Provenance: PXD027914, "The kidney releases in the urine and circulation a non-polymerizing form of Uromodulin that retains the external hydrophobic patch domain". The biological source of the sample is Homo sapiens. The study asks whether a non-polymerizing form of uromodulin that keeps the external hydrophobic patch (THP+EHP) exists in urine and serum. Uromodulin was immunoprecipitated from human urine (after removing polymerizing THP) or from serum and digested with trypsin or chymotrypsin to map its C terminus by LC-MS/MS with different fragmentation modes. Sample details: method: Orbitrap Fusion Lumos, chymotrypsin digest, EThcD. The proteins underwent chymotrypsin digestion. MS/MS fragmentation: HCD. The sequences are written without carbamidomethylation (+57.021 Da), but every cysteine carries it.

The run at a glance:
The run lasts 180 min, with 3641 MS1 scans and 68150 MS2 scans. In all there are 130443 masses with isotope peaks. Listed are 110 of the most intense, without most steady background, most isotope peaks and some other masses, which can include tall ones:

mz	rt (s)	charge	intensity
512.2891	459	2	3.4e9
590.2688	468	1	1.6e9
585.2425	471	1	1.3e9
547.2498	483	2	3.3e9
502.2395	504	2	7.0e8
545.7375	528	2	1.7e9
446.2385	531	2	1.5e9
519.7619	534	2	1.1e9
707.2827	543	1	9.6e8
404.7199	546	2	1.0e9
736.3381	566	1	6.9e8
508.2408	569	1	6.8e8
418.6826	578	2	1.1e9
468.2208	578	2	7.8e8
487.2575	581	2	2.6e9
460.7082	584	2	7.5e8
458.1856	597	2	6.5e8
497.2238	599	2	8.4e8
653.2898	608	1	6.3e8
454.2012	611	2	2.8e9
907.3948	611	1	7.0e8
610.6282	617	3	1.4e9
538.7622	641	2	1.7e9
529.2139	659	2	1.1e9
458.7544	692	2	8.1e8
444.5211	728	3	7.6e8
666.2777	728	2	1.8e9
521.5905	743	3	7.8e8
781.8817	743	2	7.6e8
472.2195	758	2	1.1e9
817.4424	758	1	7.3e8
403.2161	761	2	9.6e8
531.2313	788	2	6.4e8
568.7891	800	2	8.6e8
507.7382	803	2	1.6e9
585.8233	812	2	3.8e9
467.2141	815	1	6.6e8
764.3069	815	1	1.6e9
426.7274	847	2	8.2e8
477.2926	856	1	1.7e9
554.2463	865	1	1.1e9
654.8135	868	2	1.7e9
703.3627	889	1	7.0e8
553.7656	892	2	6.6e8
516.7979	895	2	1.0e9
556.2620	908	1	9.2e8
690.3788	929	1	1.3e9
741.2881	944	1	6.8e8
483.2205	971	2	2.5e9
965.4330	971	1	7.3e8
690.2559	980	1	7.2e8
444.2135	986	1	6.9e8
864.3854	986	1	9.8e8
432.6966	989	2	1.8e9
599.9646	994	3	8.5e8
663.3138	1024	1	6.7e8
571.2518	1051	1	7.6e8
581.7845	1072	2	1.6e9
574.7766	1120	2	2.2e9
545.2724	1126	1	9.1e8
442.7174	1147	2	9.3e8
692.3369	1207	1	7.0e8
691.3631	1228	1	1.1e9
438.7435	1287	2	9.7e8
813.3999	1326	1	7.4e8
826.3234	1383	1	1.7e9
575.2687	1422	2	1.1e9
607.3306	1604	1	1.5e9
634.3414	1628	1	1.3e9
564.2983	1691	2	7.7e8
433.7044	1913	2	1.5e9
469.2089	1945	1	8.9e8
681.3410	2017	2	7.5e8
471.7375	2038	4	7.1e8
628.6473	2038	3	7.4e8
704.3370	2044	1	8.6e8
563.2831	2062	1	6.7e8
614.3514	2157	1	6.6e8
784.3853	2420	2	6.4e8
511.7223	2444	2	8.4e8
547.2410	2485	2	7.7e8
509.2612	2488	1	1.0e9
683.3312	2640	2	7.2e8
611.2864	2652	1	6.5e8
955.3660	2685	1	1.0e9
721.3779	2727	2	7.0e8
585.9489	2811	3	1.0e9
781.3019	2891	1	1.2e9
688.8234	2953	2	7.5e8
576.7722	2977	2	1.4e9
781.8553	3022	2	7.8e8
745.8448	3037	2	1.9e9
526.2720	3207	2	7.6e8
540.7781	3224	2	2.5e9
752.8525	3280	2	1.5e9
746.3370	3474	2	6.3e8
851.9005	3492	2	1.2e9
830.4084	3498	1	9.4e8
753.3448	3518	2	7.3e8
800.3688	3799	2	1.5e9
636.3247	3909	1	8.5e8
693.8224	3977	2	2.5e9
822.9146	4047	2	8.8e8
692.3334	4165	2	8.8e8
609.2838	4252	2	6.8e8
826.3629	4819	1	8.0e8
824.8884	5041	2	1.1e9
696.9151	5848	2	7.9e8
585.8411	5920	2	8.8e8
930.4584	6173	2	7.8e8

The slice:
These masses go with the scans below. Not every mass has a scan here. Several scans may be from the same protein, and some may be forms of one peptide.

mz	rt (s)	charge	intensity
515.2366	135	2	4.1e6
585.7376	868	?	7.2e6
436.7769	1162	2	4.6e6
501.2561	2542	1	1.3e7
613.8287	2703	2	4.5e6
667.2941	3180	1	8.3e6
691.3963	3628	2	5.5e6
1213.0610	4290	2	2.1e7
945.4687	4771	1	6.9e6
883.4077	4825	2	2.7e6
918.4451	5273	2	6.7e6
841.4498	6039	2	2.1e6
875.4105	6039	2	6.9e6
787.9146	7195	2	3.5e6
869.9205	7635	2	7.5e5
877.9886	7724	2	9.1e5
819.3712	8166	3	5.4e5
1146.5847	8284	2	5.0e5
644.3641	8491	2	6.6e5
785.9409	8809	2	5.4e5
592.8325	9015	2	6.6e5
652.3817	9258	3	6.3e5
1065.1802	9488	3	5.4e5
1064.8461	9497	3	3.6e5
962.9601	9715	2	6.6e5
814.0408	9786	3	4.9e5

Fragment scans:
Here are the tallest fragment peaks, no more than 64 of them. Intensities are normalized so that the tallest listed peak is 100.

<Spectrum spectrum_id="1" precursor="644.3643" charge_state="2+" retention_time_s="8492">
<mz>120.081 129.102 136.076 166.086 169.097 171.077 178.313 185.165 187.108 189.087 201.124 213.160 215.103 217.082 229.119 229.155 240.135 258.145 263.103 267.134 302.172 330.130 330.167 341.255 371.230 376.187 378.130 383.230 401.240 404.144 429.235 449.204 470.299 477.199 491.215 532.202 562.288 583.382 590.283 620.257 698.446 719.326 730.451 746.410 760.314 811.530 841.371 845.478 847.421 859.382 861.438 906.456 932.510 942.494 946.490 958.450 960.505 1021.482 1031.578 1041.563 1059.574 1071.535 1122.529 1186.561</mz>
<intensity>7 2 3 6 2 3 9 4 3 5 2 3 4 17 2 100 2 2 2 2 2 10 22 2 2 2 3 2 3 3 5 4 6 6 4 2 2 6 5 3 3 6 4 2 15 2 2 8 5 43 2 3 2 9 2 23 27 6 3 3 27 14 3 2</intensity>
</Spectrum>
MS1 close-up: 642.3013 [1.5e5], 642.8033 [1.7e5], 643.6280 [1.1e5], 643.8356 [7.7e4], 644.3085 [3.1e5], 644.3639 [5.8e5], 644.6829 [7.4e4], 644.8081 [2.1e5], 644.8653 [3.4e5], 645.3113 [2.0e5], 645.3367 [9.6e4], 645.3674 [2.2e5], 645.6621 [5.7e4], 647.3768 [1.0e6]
Annotated peaks: 120.081 = Imm-F, 185.165 = internal LV-28, 187.108 = a2, 213.160 = internal LV, 215.103 = b2, 229.155 = y2, 240.135 = internal EK-18, 258.145 = internal EK, 263.103 = internal DF, 330.130 = b3, 341.255 = internal KLV, 371.230 = internal IEK, 376.187 = internal DFI, 378.130 = internal DDF, 449.204 = a4, 470.299 = internal EKLV, 477.199 = b4, 491.215 = internal DDFI, 562.288 = a5, 590.283 = b5, 698.446 = y6, 719.326 = b6, 811.530 = y7, 847.421 = b7, 932.510 = a8, 942.494 = b8-18, 960.505 = b8, 1031.578 = a9, 1041.563 = b9-18, 1059.574 = b9
Call: VDDFIEKLVPL - very high

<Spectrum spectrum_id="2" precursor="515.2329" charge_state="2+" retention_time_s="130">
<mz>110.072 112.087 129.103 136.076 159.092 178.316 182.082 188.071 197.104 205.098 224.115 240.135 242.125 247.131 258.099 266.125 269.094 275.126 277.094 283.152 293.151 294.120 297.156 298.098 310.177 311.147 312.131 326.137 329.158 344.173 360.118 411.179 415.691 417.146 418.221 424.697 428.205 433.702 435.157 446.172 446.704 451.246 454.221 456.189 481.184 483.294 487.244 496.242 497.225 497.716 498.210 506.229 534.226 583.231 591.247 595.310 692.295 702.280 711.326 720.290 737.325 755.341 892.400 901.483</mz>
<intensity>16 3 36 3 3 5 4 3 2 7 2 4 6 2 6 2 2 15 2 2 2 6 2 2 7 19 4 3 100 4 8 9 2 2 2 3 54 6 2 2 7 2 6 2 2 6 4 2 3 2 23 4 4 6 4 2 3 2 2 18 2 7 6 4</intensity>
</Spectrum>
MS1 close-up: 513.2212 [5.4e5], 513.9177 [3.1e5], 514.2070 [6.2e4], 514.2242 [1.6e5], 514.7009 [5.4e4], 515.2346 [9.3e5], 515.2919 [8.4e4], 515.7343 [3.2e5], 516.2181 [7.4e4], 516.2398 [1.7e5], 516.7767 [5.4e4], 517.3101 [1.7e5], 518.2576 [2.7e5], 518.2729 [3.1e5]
Annotated peaks: 110.072 = Imm-H, 136.076 = Imm-Y, 182.082 = y1, 247.131 = a2, 275.126 = b2, 293.151 = y2-17, 310.177 = y2, 415.691 = b7-18^2, 417.146 = b3-18, 424.697 = b7^2, 435.157 = b3, 446.172 = internal CVGE, 446.704 = y7^2, 496.242 = y4, 506.229 = parent-18^2, 534.226 = b4, 591.247 = b5, 595.310 = y5, 692.295 = a6, 702.280 = b6-18, 720.290 = b6, 737.325 = y6-18, 755.341 = y6, 892.400 = y7
Call: HHCVGEKY - very high

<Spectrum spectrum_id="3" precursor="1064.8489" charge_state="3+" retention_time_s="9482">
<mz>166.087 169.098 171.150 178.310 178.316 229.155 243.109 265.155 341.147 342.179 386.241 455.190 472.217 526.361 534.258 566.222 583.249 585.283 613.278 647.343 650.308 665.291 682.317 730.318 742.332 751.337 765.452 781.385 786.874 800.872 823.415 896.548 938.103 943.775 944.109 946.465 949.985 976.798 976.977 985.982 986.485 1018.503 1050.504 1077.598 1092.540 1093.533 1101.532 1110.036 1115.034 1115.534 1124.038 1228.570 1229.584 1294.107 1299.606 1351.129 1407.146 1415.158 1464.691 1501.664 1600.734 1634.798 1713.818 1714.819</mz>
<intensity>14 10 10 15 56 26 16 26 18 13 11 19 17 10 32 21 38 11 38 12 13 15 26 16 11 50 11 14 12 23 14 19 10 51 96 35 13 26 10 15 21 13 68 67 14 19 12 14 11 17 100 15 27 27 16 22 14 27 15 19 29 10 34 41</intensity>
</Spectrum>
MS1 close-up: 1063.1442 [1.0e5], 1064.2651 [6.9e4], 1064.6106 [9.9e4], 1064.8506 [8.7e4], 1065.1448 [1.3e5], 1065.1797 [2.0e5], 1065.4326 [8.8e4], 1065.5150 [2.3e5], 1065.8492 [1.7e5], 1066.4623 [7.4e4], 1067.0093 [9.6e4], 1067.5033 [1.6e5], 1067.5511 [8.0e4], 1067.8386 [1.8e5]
Annotated peaks: 166.087 = y1, 243.109 = internal NQ, 265.155 = y2, 341.147 = internal PNE, 342.179 = internal NQV, 455.190 = internal PNEN, 534.258 = internal KEEF, 583.249 = internal PNENQ, 585.283 = a5, 613.278 = b5, 650.308 = b11^2, 682.317 = internal PNENQV, 742.332 = b13-18^2, 751.337 = b13^2, 800.872 = b14^2, 823.415 = b7, 946.465 = y8, 976.977 = b17-18^2, 985.982 = b17^2, 986.485 = b17^2 M+1, 1050.504 = b18^2, 1093.533 = y9, 1115.034 = b19-18^2, 1115.534 = b19-17^2, 1124.038 = b19^2, 1228.570 = b10, 1229.584 = b21^2, 1294.107 = b22^2, 1299.606 = b11, 1351.129 = b23^2, 1415.158 = b24^2, 1464.691 = b25^2, 1501.664 = b13, 1600.734 = b14, 1713.818 = b15, 1714.819 = b15 M+1
Call: SQM(ox)LHPIFEEASDVIKEEFPNENQVVF - very high

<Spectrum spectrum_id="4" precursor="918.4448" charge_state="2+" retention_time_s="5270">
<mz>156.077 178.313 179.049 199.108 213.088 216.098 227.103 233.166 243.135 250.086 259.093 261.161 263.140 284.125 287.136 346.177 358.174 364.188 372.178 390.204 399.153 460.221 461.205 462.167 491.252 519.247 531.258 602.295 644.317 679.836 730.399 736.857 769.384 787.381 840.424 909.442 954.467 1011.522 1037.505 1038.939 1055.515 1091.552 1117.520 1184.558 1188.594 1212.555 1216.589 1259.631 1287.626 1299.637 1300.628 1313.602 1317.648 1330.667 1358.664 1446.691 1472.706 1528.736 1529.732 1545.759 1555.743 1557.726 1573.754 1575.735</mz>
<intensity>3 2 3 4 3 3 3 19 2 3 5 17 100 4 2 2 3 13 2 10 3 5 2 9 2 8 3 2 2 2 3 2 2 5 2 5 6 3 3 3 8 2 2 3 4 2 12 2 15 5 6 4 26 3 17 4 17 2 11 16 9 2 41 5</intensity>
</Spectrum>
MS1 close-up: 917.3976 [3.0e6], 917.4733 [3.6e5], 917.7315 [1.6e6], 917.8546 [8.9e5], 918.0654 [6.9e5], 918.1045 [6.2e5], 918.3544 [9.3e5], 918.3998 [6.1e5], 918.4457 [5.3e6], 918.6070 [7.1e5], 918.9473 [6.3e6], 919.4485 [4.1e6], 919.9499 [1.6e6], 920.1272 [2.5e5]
Annotated peaks: 199.108 = internal TP, 216.098 = internal NT, 227.103 = internal EP, 233.166 = a2, 243.135 = internal LE, 259.093 = internal EE, 261.161 = b2, 263.140 = y2, 287.136 = internal ANT, 346.177 = y3-18, 358.174 = internal AANT, 364.188 = y3, 372.178 = internal LEE, 390.204 = b3, 460.221 = y4-18, 461.205 = y4-17, 491.252 = a4, 519.247 = b4, 531.258 = y5-18, 602.295 = y6-18, 644.317 = b11^2, 679.836 = b12^2, 736.857 = b13^2, 787.381 = b14^2, 909.442 = parent-18^2, 1091.552 = y10, 1117.520 = b9, 1188.594 = a10, 1216.589 = b10, 1259.631 = a11, 1287.626 = b11, 1299.637 = y12-18, 1300.628 = y12-17, 1317.648 = y12, 1330.667 = a12, 1358.664 = b12, 1446.691 = y13, 1472.706 = b13, 1545.759 = a14, 1555.743 = b14-18, 1557.726 = y14-18, 1573.754 = b14, 1575.735 = y14
Call: FLEEPEDRTVAANTPF - very high

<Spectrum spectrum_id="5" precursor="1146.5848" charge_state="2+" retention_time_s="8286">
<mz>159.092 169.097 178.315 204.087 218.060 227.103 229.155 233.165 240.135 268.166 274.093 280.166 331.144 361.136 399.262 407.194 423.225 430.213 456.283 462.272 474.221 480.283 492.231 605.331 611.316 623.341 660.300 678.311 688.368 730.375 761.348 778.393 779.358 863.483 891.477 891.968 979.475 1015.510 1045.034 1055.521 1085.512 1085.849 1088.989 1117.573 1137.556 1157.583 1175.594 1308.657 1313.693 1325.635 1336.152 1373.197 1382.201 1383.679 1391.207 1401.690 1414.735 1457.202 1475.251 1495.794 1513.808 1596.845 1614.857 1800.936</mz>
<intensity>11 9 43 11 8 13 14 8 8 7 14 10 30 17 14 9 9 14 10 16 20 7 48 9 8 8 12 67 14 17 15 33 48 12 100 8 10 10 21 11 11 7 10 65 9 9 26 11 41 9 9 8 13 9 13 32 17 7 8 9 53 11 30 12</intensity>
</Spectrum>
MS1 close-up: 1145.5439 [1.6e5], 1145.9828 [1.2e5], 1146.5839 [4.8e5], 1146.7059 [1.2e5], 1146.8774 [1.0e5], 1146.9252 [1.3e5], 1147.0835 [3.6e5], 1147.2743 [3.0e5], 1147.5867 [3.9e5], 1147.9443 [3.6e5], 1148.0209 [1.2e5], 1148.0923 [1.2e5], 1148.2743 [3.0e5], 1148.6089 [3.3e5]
Annotated peaks: 159.092 = Imm-W, 218.060 = b2, 227.103 = internal PE, 331.144 = b3, 361.136 = internal N(deam)SGT, 423.225 = internal PEPV, 430.213 = b4, 462.272 = internal KGYL, 474.221 = y5-18, 492.231 = y5, 623.341 = internal PEPVTV, 660.300 = y6-18, 678.311 = y6, 761.348 = y7-18, 778.393 = b7, 779.358 = y7, 863.483 = a8, 891.477 = b8, 891.968 = b16-18^2, 979.475 = y9, 1117.573 = b10, 1157.583 = y11-18, 1175.594 = y11, 1313.693 = b12, 1383.679 = y13-18, 1401.690 = y13, 1414.735 = b13, 1495.794 = b14-18, 1513.808 = b14, 1596.845 = b15-18, 1614.857 = b15, 1800.936 = b16
Call: GCLVKGYLPEPVTVTWN(deam)SGTL - high

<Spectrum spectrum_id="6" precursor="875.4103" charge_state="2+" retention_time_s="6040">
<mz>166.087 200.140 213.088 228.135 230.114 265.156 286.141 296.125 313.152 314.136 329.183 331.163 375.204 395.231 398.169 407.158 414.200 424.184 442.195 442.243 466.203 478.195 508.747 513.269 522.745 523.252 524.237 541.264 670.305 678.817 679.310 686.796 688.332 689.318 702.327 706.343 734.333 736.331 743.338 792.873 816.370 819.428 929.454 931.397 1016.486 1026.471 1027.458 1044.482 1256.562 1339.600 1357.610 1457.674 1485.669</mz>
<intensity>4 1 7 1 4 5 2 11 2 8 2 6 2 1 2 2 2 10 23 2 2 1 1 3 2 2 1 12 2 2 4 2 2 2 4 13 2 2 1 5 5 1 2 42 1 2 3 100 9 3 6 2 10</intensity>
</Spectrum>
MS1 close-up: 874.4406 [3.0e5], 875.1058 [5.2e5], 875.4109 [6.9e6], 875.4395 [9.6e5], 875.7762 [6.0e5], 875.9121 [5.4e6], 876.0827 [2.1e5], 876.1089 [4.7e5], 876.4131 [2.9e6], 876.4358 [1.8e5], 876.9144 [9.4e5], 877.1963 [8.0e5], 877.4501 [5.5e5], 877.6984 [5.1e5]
Annotated peaks: 166.087 = y1, 200.140 = internal QV-28, 213.088 = internal PD, 228.135 = internal QV, 230.114 = internal TQ, 265.156 = y2, 286.141 = b3, 296.125 = internal PDT-18, 314.136 = internal PDT, 329.183 = internal TQV, 375.204 = y3-18, 442.195 = internal PDTQ, 442.243 = b4, 466.203 = b8^2, 522.745 = b9^2, 541.264 = internal PDTQV, 670.305 = b12-18^2, 679.310 = b12^2, 688.332 = y6-18, 689.318 = y6-17, 702.327 = b6, 706.343 = y6, 734.333 = b13-18^2, 743.338 = b13^2, 792.873 = b14^2, 816.370 = b7, 819.428 = y7, 931.397 = b8, 1016.486 = a9, 1026.471 = b9-18, 1027.458 = b9-17, 1044.482 = b9, 1256.562 = b11, 1339.600 = b12-18, 1357.610 = b12, 1457.674 = a13, 1485.669 = b13
Call: DAVREMNDLPDTQVF - very high

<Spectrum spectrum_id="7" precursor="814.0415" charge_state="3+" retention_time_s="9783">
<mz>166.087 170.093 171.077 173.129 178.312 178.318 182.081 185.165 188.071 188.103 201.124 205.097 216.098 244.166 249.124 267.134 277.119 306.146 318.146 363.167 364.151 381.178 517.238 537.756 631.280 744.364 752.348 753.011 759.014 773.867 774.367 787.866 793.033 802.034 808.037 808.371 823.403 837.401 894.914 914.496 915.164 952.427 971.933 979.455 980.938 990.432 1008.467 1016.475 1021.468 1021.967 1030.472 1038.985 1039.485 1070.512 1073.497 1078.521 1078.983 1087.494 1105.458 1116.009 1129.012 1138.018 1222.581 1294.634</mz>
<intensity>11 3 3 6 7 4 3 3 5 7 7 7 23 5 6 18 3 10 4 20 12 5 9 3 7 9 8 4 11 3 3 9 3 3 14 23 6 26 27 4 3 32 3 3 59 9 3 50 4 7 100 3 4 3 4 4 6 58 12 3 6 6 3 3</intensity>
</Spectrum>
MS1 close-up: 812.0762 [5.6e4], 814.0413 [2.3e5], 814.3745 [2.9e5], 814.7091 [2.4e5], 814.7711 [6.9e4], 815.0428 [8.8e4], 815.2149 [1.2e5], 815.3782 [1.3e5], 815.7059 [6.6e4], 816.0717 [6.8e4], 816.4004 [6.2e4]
Annotated peaks: 166.087 = y1, 188.103 = internal NT-28, 216.098 = internal NT, 249.124 = y2-18, 267.134 = y2, 363.167 = y3-18, 364.151 = y3-17, 381.178 = y3, 517.238 = b5, 631.280 = b6, 744.364 = b7, 752.348 = b13^2, 787.866 = b14^2, 808.037 = parent-18^3, 808.371 = parent-17^3, 837.401 = b15^2, 894.914 = b16^2, 952.427 = b17^2, 971.933 = b18-18^2, 980.938 = b18^2, 990.432 = b9, 1021.468 = b19-18^2, 1021.967 = b19-17^2, 1030.472 = b19^2, 1078.983 = b20-17^2, 1087.494 = b20^2, 1105.458 = b10, 1129.012 = b21-18^2, 1138.018 = b21^2, 1222.581 = y11
Call: RGSTDNLMDDIERAVDDGVNTF - very high

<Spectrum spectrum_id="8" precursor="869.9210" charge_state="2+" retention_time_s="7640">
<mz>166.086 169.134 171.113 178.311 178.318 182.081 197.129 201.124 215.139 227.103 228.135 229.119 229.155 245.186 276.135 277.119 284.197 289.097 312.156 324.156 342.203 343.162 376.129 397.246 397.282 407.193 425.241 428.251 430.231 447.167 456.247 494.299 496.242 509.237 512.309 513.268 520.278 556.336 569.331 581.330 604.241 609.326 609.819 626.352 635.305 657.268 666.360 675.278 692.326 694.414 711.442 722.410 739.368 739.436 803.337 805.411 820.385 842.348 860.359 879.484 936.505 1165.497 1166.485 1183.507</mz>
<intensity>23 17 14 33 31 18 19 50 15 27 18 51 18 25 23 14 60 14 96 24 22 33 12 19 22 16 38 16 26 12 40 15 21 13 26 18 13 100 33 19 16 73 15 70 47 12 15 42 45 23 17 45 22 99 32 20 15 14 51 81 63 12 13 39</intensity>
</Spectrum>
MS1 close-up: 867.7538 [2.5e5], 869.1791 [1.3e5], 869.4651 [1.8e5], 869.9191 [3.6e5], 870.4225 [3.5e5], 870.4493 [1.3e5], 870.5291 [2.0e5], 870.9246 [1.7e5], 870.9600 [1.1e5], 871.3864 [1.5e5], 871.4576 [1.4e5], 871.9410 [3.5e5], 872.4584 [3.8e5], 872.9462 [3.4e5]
Annotated peaks: 201.124 = a2, 229.119 = b2, 245.186 = y2, 312.156 = internal PVD, 324.156 = internal PPE, 342.203 = y3-18, 376.129 = internal SCQ, 425.241 = internal PVDL, 447.167 = internal SCQA, 520.278 = internal PPEPV, 556.336 = y5, 604.241 = b5, 635.305 = internal PPEPVD, 657.268 = b6-18, 675.278 = b6, 803.337 = b7, 842.348 = b8-18, 860.359 = b8, 879.484 = y8, 936.505 = y9, 1165.497 = b11-18, 1166.485 = b11-17, 1183.507 = b11
Call: N(deam)LSCQAQGPPEPVDLL - high

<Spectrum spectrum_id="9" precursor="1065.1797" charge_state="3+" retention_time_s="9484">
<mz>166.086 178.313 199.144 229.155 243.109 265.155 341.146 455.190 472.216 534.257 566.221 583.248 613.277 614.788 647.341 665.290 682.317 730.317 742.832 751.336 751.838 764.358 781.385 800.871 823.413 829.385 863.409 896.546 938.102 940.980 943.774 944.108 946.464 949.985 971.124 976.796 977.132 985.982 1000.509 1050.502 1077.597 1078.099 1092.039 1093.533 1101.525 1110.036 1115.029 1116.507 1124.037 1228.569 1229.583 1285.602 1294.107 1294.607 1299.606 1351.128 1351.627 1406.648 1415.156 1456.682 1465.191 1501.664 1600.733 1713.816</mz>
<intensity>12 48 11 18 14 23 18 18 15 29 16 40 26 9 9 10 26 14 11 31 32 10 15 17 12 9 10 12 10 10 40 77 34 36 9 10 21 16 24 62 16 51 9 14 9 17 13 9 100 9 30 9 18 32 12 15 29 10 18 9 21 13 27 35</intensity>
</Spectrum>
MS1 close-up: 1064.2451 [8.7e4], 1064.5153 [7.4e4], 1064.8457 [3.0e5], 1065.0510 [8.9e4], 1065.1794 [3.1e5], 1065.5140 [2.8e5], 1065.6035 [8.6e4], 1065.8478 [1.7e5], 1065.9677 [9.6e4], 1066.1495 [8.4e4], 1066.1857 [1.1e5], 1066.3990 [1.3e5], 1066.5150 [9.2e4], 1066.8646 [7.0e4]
Annotated peaks: 166.086 = y1, 199.144 = internal VV, 243.109 = internal NQ, 265.155 = y2, 341.146 = internal PNE, 455.190 = internal PNEN, 534.257 = internal KEEF, 583.248 = internal PNENQ, 613.277 = b5, 614.788 = b10^2, 682.317 = internal PNENQV, 751.336 = b13^2, 751.838 = b13^2 M+1, 800.871 = b14^2, 823.413 = b7, 946.464 = y8, 985.982 = b17^2, 1050.502 = b18^2, 1093.533 = y9, 1115.029 = b19-18^2, 1124.037 = b19^2, 1228.569 = b10, 1229.583 = b21^2, 1285.602 = b22-17^2, 1294.107 = b22^2, 1294.607 = b22^2 M+1, 1299.606 = b11, 1351.128 = b23^2, 1351.627 = y11, 1406.648 = b24-17^2, 1415.156 = b24^2, 1501.664 = b13, 1600.733 = b14, 1713.816 = b15
Call: SQM(ox)LHPIFEEASDVIKEEFPNENQVVF picked at isotope +1 - very high

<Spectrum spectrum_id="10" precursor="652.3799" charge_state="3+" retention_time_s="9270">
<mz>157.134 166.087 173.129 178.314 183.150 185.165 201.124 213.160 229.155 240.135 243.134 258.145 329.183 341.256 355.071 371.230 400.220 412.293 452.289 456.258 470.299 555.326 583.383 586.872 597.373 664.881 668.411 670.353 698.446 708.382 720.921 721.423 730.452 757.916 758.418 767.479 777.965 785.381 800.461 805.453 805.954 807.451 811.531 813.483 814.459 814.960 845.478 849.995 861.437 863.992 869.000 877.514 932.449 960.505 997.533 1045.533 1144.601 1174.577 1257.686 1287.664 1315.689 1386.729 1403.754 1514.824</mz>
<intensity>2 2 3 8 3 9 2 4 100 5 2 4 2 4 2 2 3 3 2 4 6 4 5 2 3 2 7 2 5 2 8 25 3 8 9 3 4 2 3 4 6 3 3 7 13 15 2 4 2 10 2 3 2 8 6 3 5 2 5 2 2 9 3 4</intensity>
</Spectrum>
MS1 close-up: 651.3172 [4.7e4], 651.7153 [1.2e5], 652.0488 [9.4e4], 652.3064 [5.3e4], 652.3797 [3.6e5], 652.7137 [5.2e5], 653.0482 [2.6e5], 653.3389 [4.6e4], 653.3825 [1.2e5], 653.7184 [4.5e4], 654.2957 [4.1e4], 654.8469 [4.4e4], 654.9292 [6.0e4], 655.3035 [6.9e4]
Compared with scan 1, this peptide measures about 667.40 Da heavier. Shared peaks include scan 1's y2, y6 and y7. Shifted by that mass: that scan's b3 to 997.533 (b10 here), b4 to 1144.601 (b11 here), b5 to 1257.686 (b12 here), b6 to 1386.729 (b13 here), b7 to 1514.824 (b14 here).
Annotated peaks: 185.165 = a2, 213.160 = b2, 229.155 = y2, 240.135 = internal EK-18, 243.134 = internal IE, 258.145 = internal EK, 341.256 = b3, 371.230 = internal IEK, 412.293 = b4, 452.289 = b5-17, 470.299 = internal EKLV, 597.373 = b6, 668.411 = b7, 698.446 = y6, 757.916 = b14^2, 758.418 = b14^2 M+1, 767.479 = b8, 805.453 = b15-18^2, 805.954 = b15-18^2 M+1, 811.531 = y7, 814.459 = b15^2, 814.960 = b15^2 M+1, 863.992 = b16^2, 997.533 = b10, 1144.601 = b11, 1257.686 = b12, 1386.729 = b13, 1514.824 = b14
Call: LVKAGQAVDDFIEKLVPL - very high

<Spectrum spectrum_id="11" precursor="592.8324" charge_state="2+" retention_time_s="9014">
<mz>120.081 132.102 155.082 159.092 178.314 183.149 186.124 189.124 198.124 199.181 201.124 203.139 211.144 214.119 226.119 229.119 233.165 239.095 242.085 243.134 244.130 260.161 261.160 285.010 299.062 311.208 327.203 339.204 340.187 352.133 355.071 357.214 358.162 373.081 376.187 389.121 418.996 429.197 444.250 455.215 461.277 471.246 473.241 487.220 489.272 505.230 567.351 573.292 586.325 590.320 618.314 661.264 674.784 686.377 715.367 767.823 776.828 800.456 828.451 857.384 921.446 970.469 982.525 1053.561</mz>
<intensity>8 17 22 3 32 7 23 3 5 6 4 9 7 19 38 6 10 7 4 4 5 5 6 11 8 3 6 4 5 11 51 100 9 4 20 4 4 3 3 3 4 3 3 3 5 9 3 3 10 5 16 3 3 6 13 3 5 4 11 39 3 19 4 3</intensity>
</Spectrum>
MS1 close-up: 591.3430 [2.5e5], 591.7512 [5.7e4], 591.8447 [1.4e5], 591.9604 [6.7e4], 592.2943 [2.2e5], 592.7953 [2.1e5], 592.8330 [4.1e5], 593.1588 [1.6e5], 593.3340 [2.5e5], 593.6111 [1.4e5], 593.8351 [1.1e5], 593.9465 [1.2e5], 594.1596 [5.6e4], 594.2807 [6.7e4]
Annotated peaks: 120.081 = Imm-F, 132.102 = y1, 203.139 = y2, 226.119 = internal PGA, 233.165 = a2, 260.161 = y3, 261.160 = b2, 339.204 = y4-18, 340.187 = internal LEP, 357.214 = y4, 358.162 = internal DLE, 376.187 = b3, 455.215 = internal DLEP, 461.277 = a4, 471.246 = internal LDLE, 489.272 = b4, 567.351 = y6, 590.320 = a5, 618.314 = b5, 715.367 = b6, 800.456 = a7, 828.451 = b7, 982.525 = b9, 1053.561 = b10
Call: FLDLEPIPGAL - very high

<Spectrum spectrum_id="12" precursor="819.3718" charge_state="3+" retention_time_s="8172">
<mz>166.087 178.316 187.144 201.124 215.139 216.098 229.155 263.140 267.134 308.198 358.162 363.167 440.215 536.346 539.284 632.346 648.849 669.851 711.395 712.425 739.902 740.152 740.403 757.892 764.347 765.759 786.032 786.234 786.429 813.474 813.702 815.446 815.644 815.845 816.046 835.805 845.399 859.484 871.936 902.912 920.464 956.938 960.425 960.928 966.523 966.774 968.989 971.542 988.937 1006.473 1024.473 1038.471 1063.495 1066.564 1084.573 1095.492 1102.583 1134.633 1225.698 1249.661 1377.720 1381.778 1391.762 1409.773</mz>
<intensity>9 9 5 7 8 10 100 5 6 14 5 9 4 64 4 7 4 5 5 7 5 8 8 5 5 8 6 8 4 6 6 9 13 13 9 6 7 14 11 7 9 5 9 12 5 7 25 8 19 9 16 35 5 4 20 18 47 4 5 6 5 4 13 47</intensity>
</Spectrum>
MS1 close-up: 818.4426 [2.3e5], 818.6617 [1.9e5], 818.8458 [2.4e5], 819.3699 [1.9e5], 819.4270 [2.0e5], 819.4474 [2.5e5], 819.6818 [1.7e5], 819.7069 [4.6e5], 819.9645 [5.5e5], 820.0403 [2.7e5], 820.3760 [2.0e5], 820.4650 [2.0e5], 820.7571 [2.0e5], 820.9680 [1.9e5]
Against scan 7, this peptide measures about 15.99 Da heavier. The peaks in common include that scan's y1 and y2. Shifted by that mass, divided by the ion's charge: that scan's b15^2 to 845.399, b16^2 to 902.912, b17^2 to 960.425, b18^2 to 988.937, b19^2 to 1038.471.
Annotated peaks: 166.087 = y1, 267.134 = y2, 363.167 = y3-18, 813.702 = parent-17^3, 845.399 = b15^2, 902.912 = b16^2, 960.425 = b17^2, 960.928 = b17^2 M+1, 988.937 = b18^2, 1038.471 = b19^2, 1095.492 = b20^2
Call: RGSTDNLM(ox)DDIERAVDDGVNTF - high

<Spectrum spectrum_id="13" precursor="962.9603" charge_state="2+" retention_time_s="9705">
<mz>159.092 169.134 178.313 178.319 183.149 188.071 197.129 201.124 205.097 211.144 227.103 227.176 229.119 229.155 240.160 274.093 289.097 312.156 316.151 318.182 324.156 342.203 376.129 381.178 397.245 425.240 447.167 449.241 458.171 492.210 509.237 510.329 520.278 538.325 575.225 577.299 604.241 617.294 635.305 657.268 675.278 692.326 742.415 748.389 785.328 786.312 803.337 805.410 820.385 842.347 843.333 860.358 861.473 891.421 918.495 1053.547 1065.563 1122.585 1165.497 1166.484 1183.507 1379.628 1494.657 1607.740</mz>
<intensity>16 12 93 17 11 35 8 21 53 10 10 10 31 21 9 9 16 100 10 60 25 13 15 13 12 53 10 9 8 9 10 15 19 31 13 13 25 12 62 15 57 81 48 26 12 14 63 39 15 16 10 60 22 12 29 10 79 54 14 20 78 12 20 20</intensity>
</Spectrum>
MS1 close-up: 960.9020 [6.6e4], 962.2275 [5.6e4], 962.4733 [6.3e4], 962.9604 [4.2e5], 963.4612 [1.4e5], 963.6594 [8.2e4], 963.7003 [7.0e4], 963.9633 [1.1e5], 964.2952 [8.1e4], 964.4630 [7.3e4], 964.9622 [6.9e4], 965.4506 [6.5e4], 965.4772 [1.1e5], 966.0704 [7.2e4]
Relative to scan 8, this peptide measures about 186.08 Da heavier. Recurring here: scan 8's b2, b5, b6, b7, b8 and b11. Shifted by that mass: that scan's y5 to 742.415 (y6 here), y8 to 1065.563 (y9 here), y9 to 1122.585 (y10 here).
Annotated peaks: 159.092 = Imm-W, 169.134 = internal PV-28, 197.129 = internal PV, 201.124 = a2, 205.097 = y1, 227.103 = internal PE, 227.176 = internal LL, 229.119 = b2, 289.097 = internal CQ, 312.156 = internal PVD, 316.151 = b3, 318.182 = y2, 324.156 = internal PPE, 342.203 = internal DLL, 376.129 = internal SCQ, 381.178 = internal GPPE, 425.240 = internal PVDL, 447.167 = internal SCQA, 458.171 = b4-18, 520.278 = internal PPEPV, 538.325 = internal PVDLL, 604.241 = b5, 635.305 = internal PPEPVD, 657.268 = b6-18, 675.278 = b6, 742.415 = y6, 785.328 = b7-18, 786.312 = b7-17, 803.337 = b7, 842.347 = b8-18, 843.333 = b8-17, 860.358 = b8, 1065.563 = y9, 1122.585 = y10, 1165.497 = b11-18, 1166.484 = b11-17, 1183.507 = b11, 1379.628 = b13, 1494.657 = b14, 1607.740 = b15
Call: N(deam)LSCQAQGPPEPVDLLW - very high

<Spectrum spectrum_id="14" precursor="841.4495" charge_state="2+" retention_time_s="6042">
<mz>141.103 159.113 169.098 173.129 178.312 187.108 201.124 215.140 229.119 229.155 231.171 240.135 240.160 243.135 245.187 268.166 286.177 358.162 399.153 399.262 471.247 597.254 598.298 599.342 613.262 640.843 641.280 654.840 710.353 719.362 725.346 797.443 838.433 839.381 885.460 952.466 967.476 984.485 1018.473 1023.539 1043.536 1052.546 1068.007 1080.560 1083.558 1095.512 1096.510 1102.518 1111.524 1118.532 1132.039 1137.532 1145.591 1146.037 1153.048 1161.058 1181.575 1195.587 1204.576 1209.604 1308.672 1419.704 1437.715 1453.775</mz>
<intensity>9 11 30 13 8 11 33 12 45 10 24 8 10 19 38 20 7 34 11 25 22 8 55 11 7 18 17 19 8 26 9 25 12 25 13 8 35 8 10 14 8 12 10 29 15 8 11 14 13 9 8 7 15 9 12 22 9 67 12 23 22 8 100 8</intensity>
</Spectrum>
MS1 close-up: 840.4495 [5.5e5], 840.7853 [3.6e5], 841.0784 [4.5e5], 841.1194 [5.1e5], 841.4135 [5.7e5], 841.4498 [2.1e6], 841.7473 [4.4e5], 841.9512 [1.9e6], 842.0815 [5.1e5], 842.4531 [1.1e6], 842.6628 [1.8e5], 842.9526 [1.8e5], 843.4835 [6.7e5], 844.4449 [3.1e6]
Annotated peaks: 201.124 = a2, 215.140 = internal EL-28, 229.119 = b2, 243.135 = internal EL, 245.187 = y2, 358.162 = b3, 399.153 = internal PEGD, 471.247 = b4, 597.254 = internal PTPEGD, 598.298 = b11^2, 599.342 = b5, 641.280 = internal PEGDLE, 654.840 = b12^2, 710.353 = b13-18^2, 719.362 = b13^2, 797.443 = b7, 885.460 = y8, 1023.539 = b9, 1080.560 = b10, 1083.558 = y10, 1195.587 = b11, 1308.672 = b12, 1419.704 = b13-18, 1437.715 = b13, 1453.775 = y13
Call: VEELKPTPEGDLEIL - very high

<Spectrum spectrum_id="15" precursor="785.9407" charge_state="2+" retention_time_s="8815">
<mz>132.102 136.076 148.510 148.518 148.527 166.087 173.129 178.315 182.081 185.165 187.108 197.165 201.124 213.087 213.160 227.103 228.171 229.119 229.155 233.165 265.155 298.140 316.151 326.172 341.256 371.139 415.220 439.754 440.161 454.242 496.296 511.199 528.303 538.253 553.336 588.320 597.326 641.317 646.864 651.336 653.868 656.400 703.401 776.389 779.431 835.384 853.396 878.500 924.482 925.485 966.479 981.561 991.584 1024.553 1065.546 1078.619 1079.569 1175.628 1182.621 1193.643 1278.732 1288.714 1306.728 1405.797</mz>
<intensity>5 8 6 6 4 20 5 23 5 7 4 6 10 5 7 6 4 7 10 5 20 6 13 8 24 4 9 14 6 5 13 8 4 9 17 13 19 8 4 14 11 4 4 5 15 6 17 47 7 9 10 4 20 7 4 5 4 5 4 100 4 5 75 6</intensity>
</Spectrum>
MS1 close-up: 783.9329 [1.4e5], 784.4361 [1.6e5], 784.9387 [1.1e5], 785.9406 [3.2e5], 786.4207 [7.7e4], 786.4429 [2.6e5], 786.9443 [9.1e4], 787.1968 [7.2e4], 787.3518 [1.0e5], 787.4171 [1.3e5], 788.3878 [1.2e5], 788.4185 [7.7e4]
Annotated peaks: 166.087 = y1, 173.129 = internal IS-28, 185.165 = internal VL-28, 201.124 = internal IS, 213.087 = internal PD, 213.160 = internal VL, 227.103 = internal PE, 228.171 = b2, 229.119 = internal EV, 265.155 = y2, 298.140 = internal ISD-18, 316.151 = internal ISD, 326.172 = internal LPD, 341.256 = b3, 415.220 = internal VISD, 439.754 = b8^2, 496.296 = b9^2, 538.253 = internal PDPEV, 553.336 = b5, 588.320 = b11-18^2, 597.326 = b11^2, 641.317 = internal PEVISD, 651.336 = internal PDPEVI, 653.868 = b12^2, 703.401 = b13^2, 779.431 = b7, 878.500 = b8, 991.584 = b9, 1078.619 = b10, 1175.628 = b11-18, 1193.643 = b11, 1278.732 = a12, 1288.714 = b12-18, 1306.728 = b12, 1405.797 = b13
Call: KVLPDPEVISDLVF - very high

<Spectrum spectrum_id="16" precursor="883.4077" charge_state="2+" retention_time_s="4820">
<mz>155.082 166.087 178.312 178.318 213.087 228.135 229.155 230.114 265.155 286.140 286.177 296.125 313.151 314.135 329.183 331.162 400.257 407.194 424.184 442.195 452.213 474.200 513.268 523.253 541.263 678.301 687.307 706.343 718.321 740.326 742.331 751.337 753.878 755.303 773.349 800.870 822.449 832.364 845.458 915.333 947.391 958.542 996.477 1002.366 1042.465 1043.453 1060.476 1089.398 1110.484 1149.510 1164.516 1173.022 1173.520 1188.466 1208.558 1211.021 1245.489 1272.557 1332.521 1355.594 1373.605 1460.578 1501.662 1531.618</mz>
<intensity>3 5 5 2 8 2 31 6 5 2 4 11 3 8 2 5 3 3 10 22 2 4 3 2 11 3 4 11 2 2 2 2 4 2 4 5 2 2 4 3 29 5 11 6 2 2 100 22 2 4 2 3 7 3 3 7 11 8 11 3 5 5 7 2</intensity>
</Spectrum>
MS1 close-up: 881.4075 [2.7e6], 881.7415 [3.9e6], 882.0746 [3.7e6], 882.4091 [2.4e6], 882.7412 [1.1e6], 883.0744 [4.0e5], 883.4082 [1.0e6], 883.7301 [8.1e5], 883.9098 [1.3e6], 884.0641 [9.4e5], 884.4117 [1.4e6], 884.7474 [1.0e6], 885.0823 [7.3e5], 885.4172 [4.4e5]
Relative to scan 6, the neutral mass is about 15.99 Da heavier. Shared peaks include that scan's b3, y1, y2 and y6. Moved by the same mass, divided by the ion's charge: that scan's b6 to 718.321, b7 to 832.364, b8 to 947.391, b8^2 to 474.200, b9 to 1060.476.
Annotated peaks: 166.087 = y1, 213.087 = internal PD, 228.135 = internal QV, 230.114 = internal TQ, 265.155 = y2, 286.140 = b3, 296.125 = internal PDT-18, 314.135 = internal PDT, 329.183 = internal TQV, 442.195 = internal PDTQ, 474.200 = b8^2, 541.263 = internal PDTQV, 678.301 = b12-18^2, 687.307 = b12^2, 706.343 = y6, 718.321 = b6, 742.331 = b13-18^2, 751.337 = b13^2, 800.870 = b14^2, 832.364 = b7, 947.391 = b8, 996.477 = b9-64, 1042.465 = b9-18, 1043.453 = b9-17, 1060.476 = b9, 1208.558 = b11-64, 1272.557 = b11, 1355.594 = b12-18, 1373.605 = b12, 1501.662 = b13
Call: DAVREM(ox)NDLPDTQVF - very high

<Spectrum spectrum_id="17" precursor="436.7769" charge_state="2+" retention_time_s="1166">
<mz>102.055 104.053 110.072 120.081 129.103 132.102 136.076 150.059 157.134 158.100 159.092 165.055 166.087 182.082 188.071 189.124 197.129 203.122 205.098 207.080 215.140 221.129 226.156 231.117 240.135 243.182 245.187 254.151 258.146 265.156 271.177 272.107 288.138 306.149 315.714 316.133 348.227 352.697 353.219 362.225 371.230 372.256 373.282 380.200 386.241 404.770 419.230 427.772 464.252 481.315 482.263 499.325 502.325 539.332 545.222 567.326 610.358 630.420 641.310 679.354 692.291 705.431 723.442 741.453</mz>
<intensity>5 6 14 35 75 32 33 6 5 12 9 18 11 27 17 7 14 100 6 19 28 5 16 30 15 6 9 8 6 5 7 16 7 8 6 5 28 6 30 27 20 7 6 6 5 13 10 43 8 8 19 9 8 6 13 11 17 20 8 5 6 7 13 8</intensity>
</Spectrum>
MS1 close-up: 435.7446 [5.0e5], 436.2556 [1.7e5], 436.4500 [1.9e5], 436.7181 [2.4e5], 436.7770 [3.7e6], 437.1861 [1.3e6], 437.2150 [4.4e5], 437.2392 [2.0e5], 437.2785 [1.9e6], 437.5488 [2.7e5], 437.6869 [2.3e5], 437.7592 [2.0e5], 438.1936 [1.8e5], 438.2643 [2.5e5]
Annotated peaks: 102.055 = Imm-E, 132.102 = y1, 240.135 = b2-18, 245.187 = y2, 258.146 = b2, 353.219 = b3-18, 362.225 = b6-18^2, 371.230 = b3, 427.772 = parent-18^2, 481.315 = b4-18, 499.325 = b4, 502.325 = y4, 610.358 = b5-18, 723.442 = b6-18, 741.453 = b6
Call: KELKELL - low; KEIKIEI - very low
Another sequence also explains some of the peaks.

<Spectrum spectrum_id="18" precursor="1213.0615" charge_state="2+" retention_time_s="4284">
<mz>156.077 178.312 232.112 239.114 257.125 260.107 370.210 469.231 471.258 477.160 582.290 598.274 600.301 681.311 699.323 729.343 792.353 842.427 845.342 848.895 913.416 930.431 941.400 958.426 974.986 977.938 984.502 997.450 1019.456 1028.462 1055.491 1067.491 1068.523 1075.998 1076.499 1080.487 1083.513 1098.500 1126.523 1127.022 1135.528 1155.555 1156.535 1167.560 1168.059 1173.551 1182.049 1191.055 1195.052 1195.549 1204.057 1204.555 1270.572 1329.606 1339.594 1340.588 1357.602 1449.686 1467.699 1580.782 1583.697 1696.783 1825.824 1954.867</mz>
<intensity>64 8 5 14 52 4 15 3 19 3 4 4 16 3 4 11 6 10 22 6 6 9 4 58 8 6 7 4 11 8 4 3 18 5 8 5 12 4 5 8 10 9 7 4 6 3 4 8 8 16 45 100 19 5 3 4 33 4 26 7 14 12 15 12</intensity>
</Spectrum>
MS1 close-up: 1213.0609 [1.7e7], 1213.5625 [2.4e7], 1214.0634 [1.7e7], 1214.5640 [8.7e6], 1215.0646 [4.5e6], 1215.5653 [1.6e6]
Annotated peaks: nothing assigned
Call: unassigned

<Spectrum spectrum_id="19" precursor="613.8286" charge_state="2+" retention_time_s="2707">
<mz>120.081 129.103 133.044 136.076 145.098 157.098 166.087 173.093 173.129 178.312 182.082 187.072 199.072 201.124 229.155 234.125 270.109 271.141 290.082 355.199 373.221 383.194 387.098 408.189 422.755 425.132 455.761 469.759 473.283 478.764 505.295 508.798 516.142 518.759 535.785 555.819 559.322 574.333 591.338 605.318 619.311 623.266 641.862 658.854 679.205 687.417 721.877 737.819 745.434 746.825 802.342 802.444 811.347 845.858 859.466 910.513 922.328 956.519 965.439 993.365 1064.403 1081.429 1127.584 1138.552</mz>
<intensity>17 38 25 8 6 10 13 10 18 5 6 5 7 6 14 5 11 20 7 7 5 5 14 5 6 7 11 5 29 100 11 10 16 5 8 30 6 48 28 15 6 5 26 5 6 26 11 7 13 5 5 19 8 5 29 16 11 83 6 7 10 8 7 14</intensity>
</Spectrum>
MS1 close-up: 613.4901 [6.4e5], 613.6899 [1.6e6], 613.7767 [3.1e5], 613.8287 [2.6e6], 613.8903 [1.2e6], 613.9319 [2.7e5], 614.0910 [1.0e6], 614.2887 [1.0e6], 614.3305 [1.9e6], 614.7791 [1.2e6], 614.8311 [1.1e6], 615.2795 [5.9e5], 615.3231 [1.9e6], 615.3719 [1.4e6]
Annotated peaks: 129.103 = a2, 157.098 = b2, 270.109 = internal PGN(deam), 271.141 = b3, 383.194 = internal PGN(deam)I, 408.189 = b5-17, 469.759 = y10-18^2, 473.283 = y5, 478.764 = y10^2, 535.785 = y11^2, 574.333 = y6, 605.318 = parent-17^2, 687.417 = y7, 802.444 = y8, 859.466 = y9, 956.519 = y10, 1127.584 = y12
Call: VGNPGN(deam)ITGARGL - very high

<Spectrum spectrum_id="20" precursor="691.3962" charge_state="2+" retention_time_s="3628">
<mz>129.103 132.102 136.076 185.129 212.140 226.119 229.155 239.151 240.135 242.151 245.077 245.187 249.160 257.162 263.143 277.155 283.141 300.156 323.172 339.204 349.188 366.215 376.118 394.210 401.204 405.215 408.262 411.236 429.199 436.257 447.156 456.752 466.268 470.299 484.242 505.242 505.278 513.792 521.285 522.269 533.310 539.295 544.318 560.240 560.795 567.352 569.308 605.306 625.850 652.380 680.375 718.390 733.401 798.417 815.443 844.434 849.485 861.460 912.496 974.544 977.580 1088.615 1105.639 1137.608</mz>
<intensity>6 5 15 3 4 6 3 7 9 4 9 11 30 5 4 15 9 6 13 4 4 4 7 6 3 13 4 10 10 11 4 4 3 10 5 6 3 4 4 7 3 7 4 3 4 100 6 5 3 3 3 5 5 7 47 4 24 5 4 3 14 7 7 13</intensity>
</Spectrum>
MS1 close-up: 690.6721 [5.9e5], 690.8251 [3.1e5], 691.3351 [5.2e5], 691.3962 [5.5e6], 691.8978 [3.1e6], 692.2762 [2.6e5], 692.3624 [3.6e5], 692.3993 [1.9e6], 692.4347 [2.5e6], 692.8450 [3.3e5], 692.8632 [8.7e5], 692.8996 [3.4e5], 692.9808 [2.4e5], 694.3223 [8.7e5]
Annotated peaks: 132.102 = y1, 136.076 = Imm-Y, 226.119 = internal QP, 242.151 = internal LQ, 245.187 = y2, 249.160 = a2, 257.162 = internal QK, 277.155 = b2, 283.141 = internal PGQ, 323.172 = internal QPP, 339.204 = internal PQL, 405.215 = b3, 411.236 = internal QKPG, 436.257 = internal PPQL, 456.752 = b8^2, 470.299 = y4, 505.278 = b9^2, 533.310 = b4, 560.795 = b10-17^2, 567.352 = y5, 569.308 = b10^2, 605.306 = internal PGQPPQ, 625.850 = b11^2, 798.417 = b7-17, 815.443 = b7, 849.485 = y8, 912.496 = b8, 977.580 = y9, 1088.615 = y10-17, 1105.639 = y10, 1137.608 = b10
Call: YLQKPGQPPQLL - very high

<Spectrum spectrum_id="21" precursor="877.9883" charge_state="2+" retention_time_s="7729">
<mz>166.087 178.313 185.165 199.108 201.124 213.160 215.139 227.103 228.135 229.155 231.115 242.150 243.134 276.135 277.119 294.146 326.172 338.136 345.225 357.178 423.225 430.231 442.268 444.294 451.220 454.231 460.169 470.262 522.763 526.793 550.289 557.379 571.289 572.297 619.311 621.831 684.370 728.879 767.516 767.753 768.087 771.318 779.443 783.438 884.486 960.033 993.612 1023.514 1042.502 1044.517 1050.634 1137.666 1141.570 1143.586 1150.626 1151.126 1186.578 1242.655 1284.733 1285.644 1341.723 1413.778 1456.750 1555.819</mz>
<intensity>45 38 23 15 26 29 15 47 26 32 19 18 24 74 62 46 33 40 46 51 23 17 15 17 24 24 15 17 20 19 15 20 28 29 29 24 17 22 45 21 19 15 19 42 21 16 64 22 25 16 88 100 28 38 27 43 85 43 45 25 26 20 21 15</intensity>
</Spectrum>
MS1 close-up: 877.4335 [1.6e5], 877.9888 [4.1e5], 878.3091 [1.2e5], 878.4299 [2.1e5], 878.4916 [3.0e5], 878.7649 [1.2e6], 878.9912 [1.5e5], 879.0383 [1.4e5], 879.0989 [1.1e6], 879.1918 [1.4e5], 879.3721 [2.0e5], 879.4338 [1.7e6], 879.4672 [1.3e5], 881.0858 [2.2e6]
Annotated peaks: 185.165 = a2, 213.160 = b2, 345.225 = y3, 444.294 = y4, 557.379 = y5, 767.516 = y7, 993.612 = y9, 1050.634 = y10, 1137.666 = y11, 1284.733 = y12, 1413.778 = y13
Call: VLEEFSGPEPILVGRL - very high

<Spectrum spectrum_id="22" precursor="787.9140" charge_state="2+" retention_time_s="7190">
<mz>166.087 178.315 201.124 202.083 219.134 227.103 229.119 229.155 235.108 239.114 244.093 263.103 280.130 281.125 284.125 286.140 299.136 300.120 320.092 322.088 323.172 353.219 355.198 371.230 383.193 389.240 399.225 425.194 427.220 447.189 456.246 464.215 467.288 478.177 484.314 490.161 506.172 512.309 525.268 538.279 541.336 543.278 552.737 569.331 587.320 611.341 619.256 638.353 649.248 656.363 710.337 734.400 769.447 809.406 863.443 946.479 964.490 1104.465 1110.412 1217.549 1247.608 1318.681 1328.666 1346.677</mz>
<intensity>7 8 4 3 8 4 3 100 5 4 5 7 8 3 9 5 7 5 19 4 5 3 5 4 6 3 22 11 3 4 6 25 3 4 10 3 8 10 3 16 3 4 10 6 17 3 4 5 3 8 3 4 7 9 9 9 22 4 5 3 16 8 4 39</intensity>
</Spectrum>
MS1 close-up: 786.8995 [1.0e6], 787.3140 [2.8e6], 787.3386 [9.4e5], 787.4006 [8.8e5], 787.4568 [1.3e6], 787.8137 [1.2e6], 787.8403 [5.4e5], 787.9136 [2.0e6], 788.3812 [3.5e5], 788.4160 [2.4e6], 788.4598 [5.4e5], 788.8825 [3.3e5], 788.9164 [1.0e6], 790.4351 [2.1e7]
Annotated peaks: 201.124 = internal VE-28, 227.103 = internal PE, 229.119 = internal VE, 229.155 = y2, 239.114 = b2, 284.125 = internal PEG, 286.140 = internal EGV, 383.193 = internal PEGV, 425.194 = b3, 427.220 = internal PVET, 538.279 = b4, 611.341 = y6, 734.400 = b6, 863.443 = b7, 946.479 = b8-18, 964.490 = b8, 1247.608 = b11, 1318.681 = a12, 1328.666 = b12-18, 1346.677 = b12
Call: THWLPVETPEGVPL - very high

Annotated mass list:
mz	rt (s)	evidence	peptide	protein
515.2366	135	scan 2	HHCVGEKY	NT5C
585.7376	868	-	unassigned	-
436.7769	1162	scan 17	KELKELL (uncertain)	-
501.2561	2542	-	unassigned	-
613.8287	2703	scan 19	VGNPGN(deam)ITGARGL	AXL
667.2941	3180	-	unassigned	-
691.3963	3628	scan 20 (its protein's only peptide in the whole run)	YLQKPGQPPQLL	IGKV2D-29 (rests on one peptide)
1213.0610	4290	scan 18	unassigned	-
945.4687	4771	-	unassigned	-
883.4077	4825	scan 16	DAVREM(ox)NDLPDTQVF	NT5C
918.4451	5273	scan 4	FLEEPEDRTVAANTPF	AXL
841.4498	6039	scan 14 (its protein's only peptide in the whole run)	VEELKPTPEGDLEIL	LGB of Bos taurus, a contaminant (rests on one peptide)
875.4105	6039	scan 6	DAVREMNDLPDTQVF	NT5C
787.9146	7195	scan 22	THWLPVETPEGVPL	AXL
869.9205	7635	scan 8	N(deam)LSCQAQGPPEPVDLL	AXL
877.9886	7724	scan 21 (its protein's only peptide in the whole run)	VLEEFSGPEPILVGRL	CDH8 (rests on one peptide)
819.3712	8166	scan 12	RGSTDNLM(ox)DDIERAVDDGVNTF	CCT8
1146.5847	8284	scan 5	GCLVKGYLPEPVTVTWN(deam)SGTL	-
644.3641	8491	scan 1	VDDFIEKLVPL	PGD
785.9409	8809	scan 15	KVLPDPEVISDLVF	NEO1
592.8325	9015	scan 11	FLDLEPIPGAL	NT5C
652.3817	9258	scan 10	LVKAGQAVDDFIEKLVPL	PGD
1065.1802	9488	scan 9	SQM(ox)LHPIFEEASDVIKEEFPNENQVVF picked at isotope +1	ERP44
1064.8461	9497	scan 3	SQM(ox)LHPIFEEASDVIKEEFPNENQVVF	ERP44
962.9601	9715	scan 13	N(deam)LSCQAQGPPEPVDLLW	AXL
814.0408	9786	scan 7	RGSTDNLMDDIERAVDDGVNTF	CCT8

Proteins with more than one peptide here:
- Scans 1 and 10: 2 peptides of 6-phosphogluconate dehydrogenase, decarboxylating (PGD, P52209). These scans cover residues 74-91 of its 483 residues.
- Scans 2, 6, 11 and 16: 3 peptides of 5'(3')-deoxyribonucleotidase, cytosolic type (NT5C, Q8TCD5). These scans cover residues 71-96 and 106-113 of its 201 residues.
- Scans 4, 8, 13, 19 and 22: 5 peptides of Tyrosine-protein kinase receptor UFO (AXL, P30530). These scans cover residues 38-50, 141-173 and 321-334 of its 894 residues.